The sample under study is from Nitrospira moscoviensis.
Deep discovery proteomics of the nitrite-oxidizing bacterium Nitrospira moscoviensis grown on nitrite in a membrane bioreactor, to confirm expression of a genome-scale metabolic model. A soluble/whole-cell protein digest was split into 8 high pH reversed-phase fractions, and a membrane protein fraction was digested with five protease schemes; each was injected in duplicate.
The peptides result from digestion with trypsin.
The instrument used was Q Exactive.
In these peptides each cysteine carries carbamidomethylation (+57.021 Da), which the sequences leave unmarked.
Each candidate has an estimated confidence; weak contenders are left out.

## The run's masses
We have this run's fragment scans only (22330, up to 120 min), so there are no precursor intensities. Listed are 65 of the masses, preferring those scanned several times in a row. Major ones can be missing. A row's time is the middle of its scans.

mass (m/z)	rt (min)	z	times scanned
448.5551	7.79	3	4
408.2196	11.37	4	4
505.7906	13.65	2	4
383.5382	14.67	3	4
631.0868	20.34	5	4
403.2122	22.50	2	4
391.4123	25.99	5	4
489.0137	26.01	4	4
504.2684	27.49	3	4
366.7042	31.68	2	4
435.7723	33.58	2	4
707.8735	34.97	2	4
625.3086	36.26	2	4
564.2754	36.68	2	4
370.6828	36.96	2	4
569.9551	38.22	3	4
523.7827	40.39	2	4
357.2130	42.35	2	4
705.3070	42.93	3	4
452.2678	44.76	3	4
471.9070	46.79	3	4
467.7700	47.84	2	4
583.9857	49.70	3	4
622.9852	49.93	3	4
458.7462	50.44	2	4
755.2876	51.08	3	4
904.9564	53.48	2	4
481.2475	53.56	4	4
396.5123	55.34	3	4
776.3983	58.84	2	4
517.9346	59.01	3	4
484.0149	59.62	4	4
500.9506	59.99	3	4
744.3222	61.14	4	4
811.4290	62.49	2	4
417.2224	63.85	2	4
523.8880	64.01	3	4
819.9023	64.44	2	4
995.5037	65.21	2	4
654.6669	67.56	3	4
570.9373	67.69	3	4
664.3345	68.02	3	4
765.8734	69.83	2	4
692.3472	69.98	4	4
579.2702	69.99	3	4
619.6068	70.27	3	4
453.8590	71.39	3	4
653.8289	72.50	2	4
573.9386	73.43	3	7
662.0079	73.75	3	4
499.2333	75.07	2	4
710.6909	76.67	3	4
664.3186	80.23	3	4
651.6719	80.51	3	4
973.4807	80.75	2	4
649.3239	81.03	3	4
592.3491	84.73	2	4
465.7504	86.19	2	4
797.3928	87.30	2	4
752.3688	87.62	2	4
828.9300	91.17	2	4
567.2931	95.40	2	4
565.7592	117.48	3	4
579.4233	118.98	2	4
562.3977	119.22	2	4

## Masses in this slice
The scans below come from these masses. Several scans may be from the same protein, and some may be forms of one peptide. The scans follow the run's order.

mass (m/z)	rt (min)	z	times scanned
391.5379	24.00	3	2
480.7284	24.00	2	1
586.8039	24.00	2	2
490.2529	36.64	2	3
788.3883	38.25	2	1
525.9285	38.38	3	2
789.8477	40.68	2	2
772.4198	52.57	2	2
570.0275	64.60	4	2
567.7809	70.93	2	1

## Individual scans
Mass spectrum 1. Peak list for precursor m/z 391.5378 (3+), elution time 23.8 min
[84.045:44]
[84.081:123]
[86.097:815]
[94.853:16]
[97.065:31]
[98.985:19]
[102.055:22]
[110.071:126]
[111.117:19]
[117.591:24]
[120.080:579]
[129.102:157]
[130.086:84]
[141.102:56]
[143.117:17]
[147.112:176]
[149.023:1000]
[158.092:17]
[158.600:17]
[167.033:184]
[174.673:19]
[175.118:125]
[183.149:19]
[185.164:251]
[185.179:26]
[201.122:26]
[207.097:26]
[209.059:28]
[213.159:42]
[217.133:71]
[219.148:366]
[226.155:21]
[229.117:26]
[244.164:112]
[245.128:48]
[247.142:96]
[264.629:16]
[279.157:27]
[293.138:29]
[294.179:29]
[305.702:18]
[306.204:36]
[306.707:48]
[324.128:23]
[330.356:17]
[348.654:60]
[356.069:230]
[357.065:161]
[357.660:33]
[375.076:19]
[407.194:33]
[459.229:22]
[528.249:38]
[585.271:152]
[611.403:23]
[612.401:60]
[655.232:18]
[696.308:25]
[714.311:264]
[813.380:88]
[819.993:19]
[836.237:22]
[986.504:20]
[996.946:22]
Candidate sequences:
  IVFVEGHSER [confident]
Matched peaks: y1 +R at 175.118, y4 +HSE at 528.249, y4(2+) at 264.629, y5 +G at 585.271, y5(2+) at 293.138, y6 +E at 714.311, y6(2+) at 357.660, y7 +V at 813.380, y7(2+) at 407.194, b2 +IV at 213.159, y1-NH3 at 158.092, y6-H2O at 696.308, y6-H2O(2+) at 348.654, a2 at 185.164, internal VE-CO at 201.122, internal VF-CO at 219.148, internal VE at 229.117, internal VF at 247.142, internal EGH at 324.128, Imm-E-H2O at 84.045, Imm-L/I at 86.097, Imm-E at 102.055, Imm-H at 110.071, Imm-F at 120.080

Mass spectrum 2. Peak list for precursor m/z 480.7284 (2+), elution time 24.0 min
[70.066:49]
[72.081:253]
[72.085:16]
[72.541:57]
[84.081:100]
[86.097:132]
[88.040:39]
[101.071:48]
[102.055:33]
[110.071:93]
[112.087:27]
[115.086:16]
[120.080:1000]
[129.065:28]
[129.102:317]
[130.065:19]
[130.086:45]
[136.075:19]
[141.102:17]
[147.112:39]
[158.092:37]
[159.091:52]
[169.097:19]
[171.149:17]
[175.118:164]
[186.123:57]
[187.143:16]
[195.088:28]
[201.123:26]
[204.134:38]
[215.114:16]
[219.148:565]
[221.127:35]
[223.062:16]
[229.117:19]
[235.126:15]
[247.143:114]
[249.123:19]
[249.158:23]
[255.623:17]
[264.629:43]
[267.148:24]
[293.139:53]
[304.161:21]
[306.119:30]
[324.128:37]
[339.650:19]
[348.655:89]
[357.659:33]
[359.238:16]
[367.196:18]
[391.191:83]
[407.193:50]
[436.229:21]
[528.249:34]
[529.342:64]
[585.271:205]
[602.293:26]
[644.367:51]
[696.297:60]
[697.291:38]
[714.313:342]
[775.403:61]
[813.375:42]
Relative to scan 1, the neutral mass is about 212.15 Da lighter. Shared peaks include that scan's y4, y4(2+), y5, y5(2+), y6, y6(2+), y7 and y7(2+).
Candidate sequences:
  FVEGHSER [confident]
Matched peaks: y1 +R at 175.118, y2 +E at 304.161, y3 +S at 391.191, y4 +H at 528.249, y4(2+) at 264.629, y5 +G at 585.271, y5(2+) at 293.139, y6 +E at 714.313, y6(2+) at 357.659, y7 +V at 813.375, y7(2+) at 407.193, b2 +FV at 247.143, y1-NH3 at 158.092, y4-H2O(2+) at 255.623, y6-H2O at 696.297, y6-NH3 at 697.291, y6-H2O(2+) at 348.655, a2 at 219.148, internal GH at 195.088, internal VE-CO at 201.123, internal VE at 229.117, internal EGH-H2O at 306.119, internal EGH at 324.128, Imm-V at 72.081, Imm-E at 102.055, Imm-H at 110.071, Imm-R-NH3 at 112.087, Imm-F at 120.080

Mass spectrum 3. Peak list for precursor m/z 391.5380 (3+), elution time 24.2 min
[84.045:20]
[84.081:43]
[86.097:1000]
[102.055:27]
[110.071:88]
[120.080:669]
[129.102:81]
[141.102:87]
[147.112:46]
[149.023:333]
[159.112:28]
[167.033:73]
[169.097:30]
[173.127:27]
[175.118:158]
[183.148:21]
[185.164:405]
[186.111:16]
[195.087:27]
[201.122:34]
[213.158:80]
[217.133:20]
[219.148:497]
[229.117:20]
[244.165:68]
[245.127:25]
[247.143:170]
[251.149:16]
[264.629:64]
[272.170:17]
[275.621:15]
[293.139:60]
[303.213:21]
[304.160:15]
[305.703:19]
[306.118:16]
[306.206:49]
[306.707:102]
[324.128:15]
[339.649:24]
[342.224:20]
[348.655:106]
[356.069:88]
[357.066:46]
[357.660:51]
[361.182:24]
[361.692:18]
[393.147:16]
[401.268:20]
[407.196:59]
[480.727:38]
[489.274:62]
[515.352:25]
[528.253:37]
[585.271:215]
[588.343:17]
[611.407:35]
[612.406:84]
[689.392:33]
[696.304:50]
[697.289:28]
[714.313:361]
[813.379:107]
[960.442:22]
Same precursor as scan 1 and at about the same time. Recurring here: that scan's y4, y4(2+), y5, y5(2+), y6, y6(2+), y7 and y7(2+).
Candidate sequences:
  IVFVEGHSER [confident]
Matched peaks: y1 +R at 175.118, y2 +E at 304.160, y4 +HS at 528.253, y4(2+) at 264.629, y5 +G at 585.271, y5(2+) at 293.139, y6 +E at 714.313, y6(2+) at 357.660, y7 +V at 813.379, y7(2+) at 407.196, y8 +F at 960.442, y8(2+) at 480.727, b2 +IV at 213.158, y6-H2O at 696.304, y6-NH3 at 697.289, y6-H2O(2+) at 348.655, a2 at 185.164, internal GH at 195.087, internal VE-CO at 201.122, internal VF-CO at 219.148, internal VE at 229.117, internal VF at 247.143, internal EGH-H2O at 306.118, internal EGH at 324.128, Imm-E-H2O at 84.045, Imm-L/I at 86.097, Imm-E at 102.055, Imm-H at 110.071, Imm-F at 120.080

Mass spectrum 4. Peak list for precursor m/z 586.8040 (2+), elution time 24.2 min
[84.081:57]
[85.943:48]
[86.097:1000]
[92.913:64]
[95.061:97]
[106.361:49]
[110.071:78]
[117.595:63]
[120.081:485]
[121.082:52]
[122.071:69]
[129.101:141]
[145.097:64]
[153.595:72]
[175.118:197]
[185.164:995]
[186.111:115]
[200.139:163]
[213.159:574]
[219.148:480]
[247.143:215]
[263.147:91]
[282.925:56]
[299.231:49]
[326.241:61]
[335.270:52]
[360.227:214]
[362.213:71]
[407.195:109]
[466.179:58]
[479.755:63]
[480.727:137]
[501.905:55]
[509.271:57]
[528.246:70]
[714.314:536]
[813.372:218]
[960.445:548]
The same neutral mass as scan 3, at another charge and at about the same time. The peaks in common include that scan's b2, y1, y4, y6, y7, y7(2+), y8 and y8(2+).
Candidate sequences:
  IVFVEGHSER [confident]
Matched peaks: y1 +R at 175.118, y4 +HSE at 528.246, y6 +EG at 714.314, y7 +V at 813.372, y7(2+) at 407.195, y8 +F at 960.445, y8(2+) at 480.727, b2 +IV at 213.159, b3 +F at 360.227, a2 at 185.164, internal VF-CO at 219.148, internal VF at 247.143, Imm-L/I at 86.097, Imm-H at 110.071, Imm-F at 120.081, Imm-F+i at 121.082

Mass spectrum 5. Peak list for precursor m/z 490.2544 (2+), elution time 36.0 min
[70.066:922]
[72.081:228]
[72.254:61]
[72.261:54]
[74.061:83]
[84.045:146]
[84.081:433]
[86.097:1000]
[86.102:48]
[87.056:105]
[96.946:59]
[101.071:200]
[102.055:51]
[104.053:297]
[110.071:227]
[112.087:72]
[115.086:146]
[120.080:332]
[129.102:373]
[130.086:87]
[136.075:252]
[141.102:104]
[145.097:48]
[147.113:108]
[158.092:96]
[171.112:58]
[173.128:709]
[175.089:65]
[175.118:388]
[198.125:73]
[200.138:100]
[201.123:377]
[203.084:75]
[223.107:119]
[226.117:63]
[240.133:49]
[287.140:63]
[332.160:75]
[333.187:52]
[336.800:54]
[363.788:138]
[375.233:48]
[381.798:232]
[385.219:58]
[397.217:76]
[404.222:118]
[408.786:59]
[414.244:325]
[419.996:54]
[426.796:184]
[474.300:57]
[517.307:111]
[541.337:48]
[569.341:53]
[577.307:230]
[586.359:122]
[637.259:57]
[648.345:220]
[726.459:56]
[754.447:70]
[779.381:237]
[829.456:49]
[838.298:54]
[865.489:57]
Candidate sequences:
  SLMAYPAAR [confident]
Matched peaks: y1 +R at 175.118, y4 +PAA at 414.244, y5 +Y at 577.307, y6 +A at 648.345, y7 +M at 779.381, b2 +SL at 201.123, b3 +M at 332.160, y1-NH3 at 158.092, y4-NH3 at 397.217, a2 at 173.128, internal MA-CO at 175.089, internal MA at 203.084, internal PAA at 240.133, Imm-P at 70.066, Imm-L/I at 86.097, Imm-M at 104.053, Imm-R-NH3 at 112.087, Imm-Y at 136.075

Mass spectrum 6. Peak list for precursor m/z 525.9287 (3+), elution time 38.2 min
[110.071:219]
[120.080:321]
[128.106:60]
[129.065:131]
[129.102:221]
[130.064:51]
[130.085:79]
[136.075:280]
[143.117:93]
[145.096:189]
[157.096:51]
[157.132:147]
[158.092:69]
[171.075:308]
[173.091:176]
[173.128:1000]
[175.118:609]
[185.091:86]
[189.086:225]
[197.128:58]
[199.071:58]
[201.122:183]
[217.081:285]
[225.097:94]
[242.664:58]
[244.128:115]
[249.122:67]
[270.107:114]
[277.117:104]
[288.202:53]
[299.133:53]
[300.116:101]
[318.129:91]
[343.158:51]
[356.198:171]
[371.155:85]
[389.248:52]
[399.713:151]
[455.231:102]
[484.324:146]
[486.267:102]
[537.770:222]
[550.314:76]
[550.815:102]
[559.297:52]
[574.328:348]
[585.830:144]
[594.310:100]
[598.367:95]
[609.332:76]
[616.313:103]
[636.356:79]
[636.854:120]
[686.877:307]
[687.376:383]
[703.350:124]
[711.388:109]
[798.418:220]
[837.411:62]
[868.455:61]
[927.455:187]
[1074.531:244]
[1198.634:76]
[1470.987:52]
Candidate sequences:
  TDTAIFESHGQTIR [confident]
Matched peaks: y1 +R at 175.118, y2 +I at 288.202, y3 +T at 389.248, y5 +GQ at 574.328, y6 +H at 711.388, y6(2+) at 356.198, y7 +S at 798.418, y7(2+) at 399.713, y8 +E at 927.455, y9 +F at 1074.531, y9(2+) at 537.770, y10(2+) +I at 594.310, b2 +TD at 217.081, b3 +T at 318.129, y1-NH3 at 158.092, y8-H2O(2+) at 455.231, b2-H2O at 199.071, b3-H2O at 300.116, b4-H2O at 371.155, a2 at 189.086, internal TA-CO at 145.096, internal TA at 173.091, internal SH at 225.097, internal FE-CO at 249.122, internal FE at 277.117, Imm-H at 110.071, Imm-F at 120.080

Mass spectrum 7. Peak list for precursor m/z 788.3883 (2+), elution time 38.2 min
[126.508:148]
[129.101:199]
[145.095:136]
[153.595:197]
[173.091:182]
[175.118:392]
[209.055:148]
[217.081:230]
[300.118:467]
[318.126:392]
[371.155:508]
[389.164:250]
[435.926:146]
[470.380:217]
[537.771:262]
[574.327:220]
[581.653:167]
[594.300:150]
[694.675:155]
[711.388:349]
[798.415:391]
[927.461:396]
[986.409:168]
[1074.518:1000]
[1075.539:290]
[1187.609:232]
Same neutral mass as scan 6, at another charge and at about the same time. The peaks in common include that scan's y1, y5, y6, y7, y8, y9, y9(2+) and y10(2+).
Candidate sequences:
  TDTAIFESHGQTIR [confident]
Matched peaks: y1 +R at 175.118, y5 at 574.327, y6 +H at 711.388, y7 +S at 798.415, y8 +E at 927.461, y9 +F at 1074.518, y9(2+) at 537.771, y10 +I at 1187.609, y10(2+) at 594.300, b2 +TD at 217.081, b3 +T at 318.126, b4 +A at 389.164, b3-H2O at 300.118, b4-H2O at 371.155, internal TA-CO at 145.095, internal TA at 173.091

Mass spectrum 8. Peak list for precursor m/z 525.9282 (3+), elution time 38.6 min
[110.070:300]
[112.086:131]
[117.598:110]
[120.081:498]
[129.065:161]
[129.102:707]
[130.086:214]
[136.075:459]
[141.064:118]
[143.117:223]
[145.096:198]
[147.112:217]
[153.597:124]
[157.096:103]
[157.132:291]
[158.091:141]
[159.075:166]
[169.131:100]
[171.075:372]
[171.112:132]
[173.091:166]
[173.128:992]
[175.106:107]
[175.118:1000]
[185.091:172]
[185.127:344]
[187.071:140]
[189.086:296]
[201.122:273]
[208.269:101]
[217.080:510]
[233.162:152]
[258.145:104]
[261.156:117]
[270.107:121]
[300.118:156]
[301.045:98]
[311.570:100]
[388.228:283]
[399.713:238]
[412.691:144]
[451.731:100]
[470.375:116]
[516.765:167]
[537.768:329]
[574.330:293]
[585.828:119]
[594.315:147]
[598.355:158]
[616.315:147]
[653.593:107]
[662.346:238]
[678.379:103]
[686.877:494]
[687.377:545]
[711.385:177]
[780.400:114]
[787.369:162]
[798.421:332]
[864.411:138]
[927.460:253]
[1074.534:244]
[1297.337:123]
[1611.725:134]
Same neutral mass as scan 7, at another charge and at about the same time. The peaks in common include that scan's b2, y1, y5, y6, y7, y8, y9 and y9(2+).
Candidate sequences:
  TDTAIFESHGQTIR [confident]
Matched peaks: y1 +R at 175.118, y5 at 574.330, y6 +H at 711.385, y7 +S at 798.421, y7(2+) at 399.713, y8 +E at 927.460, y9 +F at 1074.534, y9(2+) at 537.768, y10(2+) +I at 594.315, b2 +TD at 217.080, y1-NH3 at 158.091, y7-H2O at 780.400, b3-H2O at 300.118, a2 at 189.086, Imm-H at 110.070, Imm-R-NH3 at 112.086, Imm-F at 120.081

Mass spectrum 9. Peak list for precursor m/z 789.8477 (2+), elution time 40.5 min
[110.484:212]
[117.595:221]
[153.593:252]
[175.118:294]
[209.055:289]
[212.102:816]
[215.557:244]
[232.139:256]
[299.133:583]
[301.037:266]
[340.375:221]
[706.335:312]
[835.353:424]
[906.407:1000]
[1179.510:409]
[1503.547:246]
Candidate sequences:
  TSPNSWAETNMQGR [fairly confident]
Matched peaks: y1 +R at 175.118, y2 +G at 232.139, y8 at 906.407, y10 +SW at 1179.510, internal SPN at 299.133

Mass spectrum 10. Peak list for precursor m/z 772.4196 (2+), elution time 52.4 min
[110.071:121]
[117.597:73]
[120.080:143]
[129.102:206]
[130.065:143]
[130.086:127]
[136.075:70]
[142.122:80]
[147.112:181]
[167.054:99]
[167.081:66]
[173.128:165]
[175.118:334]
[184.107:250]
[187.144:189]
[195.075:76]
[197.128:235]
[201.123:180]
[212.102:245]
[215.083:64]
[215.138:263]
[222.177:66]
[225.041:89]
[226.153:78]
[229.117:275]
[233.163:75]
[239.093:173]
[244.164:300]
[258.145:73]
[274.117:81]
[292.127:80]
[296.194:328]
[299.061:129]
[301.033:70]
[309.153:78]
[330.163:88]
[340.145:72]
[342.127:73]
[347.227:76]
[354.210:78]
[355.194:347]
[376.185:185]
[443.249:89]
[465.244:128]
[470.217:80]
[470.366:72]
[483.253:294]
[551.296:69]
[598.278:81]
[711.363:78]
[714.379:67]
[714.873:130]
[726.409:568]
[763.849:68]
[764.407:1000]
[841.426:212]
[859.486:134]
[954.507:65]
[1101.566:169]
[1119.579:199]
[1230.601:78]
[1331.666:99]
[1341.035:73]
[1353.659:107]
Candidate sequences:
  LTVEFIDPEKQPK [confident]
Matched peaks: y1 +K at 147.112, y2 +P at 244.164, y6 at 726.409, y7 +D at 841.426, y8 +I at 954.507, y9 +F at 1101.566, y9(2+) at 551.296, b2 +LT at 215.138, b4 +VE at 443.249, y1-H2O at 129.102, y1-NH3 at 130.086, y2-H2O at 226.153, y3-H2O at 354.210, y3-NH3 at 355.194, b2-H2O at 197.128, b3-H2O at 296.194, a2 at 187.144, internal TVE at 330.163, internal DPE at 342.127, internal VEF at 376.185, internal DPEK at 470.217, internal PEKQ at 483.253, Imm-F at 120.080

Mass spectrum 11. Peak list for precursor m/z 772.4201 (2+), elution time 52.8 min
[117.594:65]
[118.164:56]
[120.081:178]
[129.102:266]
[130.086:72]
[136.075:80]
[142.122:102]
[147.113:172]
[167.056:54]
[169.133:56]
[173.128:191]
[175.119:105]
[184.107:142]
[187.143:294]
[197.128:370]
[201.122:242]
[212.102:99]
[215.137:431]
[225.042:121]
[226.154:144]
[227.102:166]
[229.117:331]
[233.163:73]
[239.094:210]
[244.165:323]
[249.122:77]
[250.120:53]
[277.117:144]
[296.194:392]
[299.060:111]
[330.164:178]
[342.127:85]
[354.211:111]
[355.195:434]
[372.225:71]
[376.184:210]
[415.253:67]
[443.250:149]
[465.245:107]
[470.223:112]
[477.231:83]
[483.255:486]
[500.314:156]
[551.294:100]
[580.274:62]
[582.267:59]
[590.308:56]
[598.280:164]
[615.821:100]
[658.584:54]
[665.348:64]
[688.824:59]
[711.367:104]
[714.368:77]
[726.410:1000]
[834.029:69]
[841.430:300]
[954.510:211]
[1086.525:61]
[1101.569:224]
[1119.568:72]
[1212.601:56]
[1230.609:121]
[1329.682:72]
The same precursor as scan 10 and at about the same time. Shared peaks include scan 10's b4, y1, y2, y6, y7, y8, y9 and y9(2+).
Candidate sequences:
  LTVEFIDPEKQPK [confident]
Matched peaks: y1 +K at 147.113, y2 +P at 244.165, y3 +Q at 372.225, y4 +K at 500.314, y6 +PE at 726.410, y7 +D at 841.430, y8 +I at 954.510, y9 +F at 1101.569, y9(2+) at 551.294, y10 +E at 1230.609, y10(2+) at 615.821, y11 +V at 1329.682, y11(2+) at 665.348, b2 +LT at 215.137, b4 +VE at 443.250, b5 +F at 590.308, y1-H2O at 129.102, y1-NH3 at 130.086, y2-H2O at 226.154, y3-H2O at 354.211, y3-NH3 at 355.195, y10-H2O at 1212.601, b2-H2O at 197.128, b3-H2O at 296.194, a2 at 187.143, a4 at 415.253, internal TV-CO at 173.128, internal TV at 201.122, internal PE at 227.102, internal VE at 229.117, internal EF-CO at 249.122, internal EF at 277.117, internal TVE at 330.164, internal DPE at 342.127, internal VEF at 376.184, internal DPEK at 470.223, internal TVEF at 477.231, internal PEKQ at 483.255, Imm-F at 120.081

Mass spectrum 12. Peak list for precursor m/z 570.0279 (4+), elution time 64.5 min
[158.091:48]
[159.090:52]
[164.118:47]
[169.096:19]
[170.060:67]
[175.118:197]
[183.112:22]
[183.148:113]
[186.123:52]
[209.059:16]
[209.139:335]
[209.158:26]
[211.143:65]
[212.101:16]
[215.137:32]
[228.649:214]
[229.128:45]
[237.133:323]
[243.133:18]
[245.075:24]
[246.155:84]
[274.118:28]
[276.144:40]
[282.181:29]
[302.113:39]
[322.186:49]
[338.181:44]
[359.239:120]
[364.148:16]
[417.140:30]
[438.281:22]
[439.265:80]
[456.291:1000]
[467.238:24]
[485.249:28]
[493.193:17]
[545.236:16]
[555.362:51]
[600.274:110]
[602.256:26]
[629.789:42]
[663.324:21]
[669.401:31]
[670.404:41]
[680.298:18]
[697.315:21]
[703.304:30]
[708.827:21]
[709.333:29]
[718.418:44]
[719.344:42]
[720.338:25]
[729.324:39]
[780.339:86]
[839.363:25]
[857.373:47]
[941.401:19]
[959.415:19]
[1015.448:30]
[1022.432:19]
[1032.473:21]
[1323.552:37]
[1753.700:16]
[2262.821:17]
Candidate sequences:
  HVTFDEQTGKDWDYVPLAR [confident]
Matched peaks: y1 +R at 175.118, y2 +A at 246.155, y3 +L at 359.239, y4 +P at 456.291, y4(2+) at 228.649, y5 +V at 555.362, y6 +Y at 718.418, b2 +HV at 237.133, b3 +T at 338.181, b4 +F at 485.249, b5 +D at 600.274, b6 +E at 729.324, b7 +Q at 857.373, b9 +TG at 1015.448, b11(2+) +KD at 629.789, b13(2+) +WD at 780.339, y1-NH3 at 158.091, y2-NH3 at 229.128, y4-H2O at 438.281, y4-NH3 at 439.265, b4-H2O at 467.238, b7-H2O at 839.363, b8-NH3 at 941.401, a2 at 209.139, internal PL-CO at 183.148, internal GK at 186.123, internal PL at 211.143, internal DE at 245.075, internal DW-CO at 274.118, internal PLA at 282.181, internal DW at 302.113, internal TFD at 364.148, internal DWD at 417.140, internal TFDE at 493.193, internal KDWD at 545.236, Imm-W at 159.090

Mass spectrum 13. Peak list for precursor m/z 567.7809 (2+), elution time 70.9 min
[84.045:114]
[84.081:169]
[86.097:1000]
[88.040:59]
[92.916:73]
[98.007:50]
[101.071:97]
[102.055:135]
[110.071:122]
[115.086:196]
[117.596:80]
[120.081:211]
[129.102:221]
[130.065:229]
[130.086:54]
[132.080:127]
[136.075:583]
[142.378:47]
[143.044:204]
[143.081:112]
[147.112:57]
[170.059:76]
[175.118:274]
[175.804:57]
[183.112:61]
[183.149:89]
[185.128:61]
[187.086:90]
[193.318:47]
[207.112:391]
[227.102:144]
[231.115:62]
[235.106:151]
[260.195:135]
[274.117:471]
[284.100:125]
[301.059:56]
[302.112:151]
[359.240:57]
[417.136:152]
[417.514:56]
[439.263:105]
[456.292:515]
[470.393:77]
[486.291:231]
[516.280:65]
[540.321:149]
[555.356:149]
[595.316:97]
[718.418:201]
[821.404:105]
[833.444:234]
Relative to scan 12, the neutral mass is about 1142.54 Da lighter. Recurring here: scan 12's y1, y3, y4, y5 and y6.
Candidate sequences:
  DWDYVPLAR [confident]
Matched peaks: y1 +R at 175.118, y3 +LA at 359.240, y4 +P at 456.292, y5 +V at 555.356, y6 +Y at 718.418, y7 +D at 833.444, b2 +DW at 302.112, b3 +D at 417.136, y4-NH3 at 439.263, b2-H2O at 284.100, a1 at 88.040, a2 at 274.117, internal LA at 185.128, Imm-L/I at 86.097, Imm-Y at 136.075

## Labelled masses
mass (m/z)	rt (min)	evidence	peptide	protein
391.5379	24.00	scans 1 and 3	IVFVEGHSER	Uncharacterized protein (A0A0K2G9R6)
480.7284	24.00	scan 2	FVEGHSER	Uncharacterized protein (A0A0K2G9R6)
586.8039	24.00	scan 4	IVFVEGHSER	Uncharacterized protein (A0A0K2G9R6)
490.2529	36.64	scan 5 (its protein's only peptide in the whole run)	SLMAYPAAR	pyrE (rests on one peptide)
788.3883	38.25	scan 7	TDTAIFESHGQTIR	Uncharacterized protein (A0A0K2G9R6)
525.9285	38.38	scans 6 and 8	TDTAIFESHGQTIR	Uncharacterized protein (A0A0K2G9R6)
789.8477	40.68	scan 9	TSPNSWAETNMQGR	Uncharacterized protein (A0A0K2G9R6)
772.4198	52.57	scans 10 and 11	LTVEFIDPEKQPK	Uncharacterized protein (A0A0K2G9R6)
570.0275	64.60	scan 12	HVTFDEQTGKDWDYVPLAR	Uncharacterized protein (A0A0K2G9R6)
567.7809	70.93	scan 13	DWDYVPLAR	Uncharacterized protein (A0A0K2G9R6)

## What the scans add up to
- Scans 1, 2, 3, 4, 6, 7, 8, 9, 10, 11, 12 and 13: 7 peptides of Uncharacterized protein (NITMOv2_1173, A0A0K2G9R6). These scans cover residues 150-162, 172-185, 209-218 and 355-387 of its 507 residues.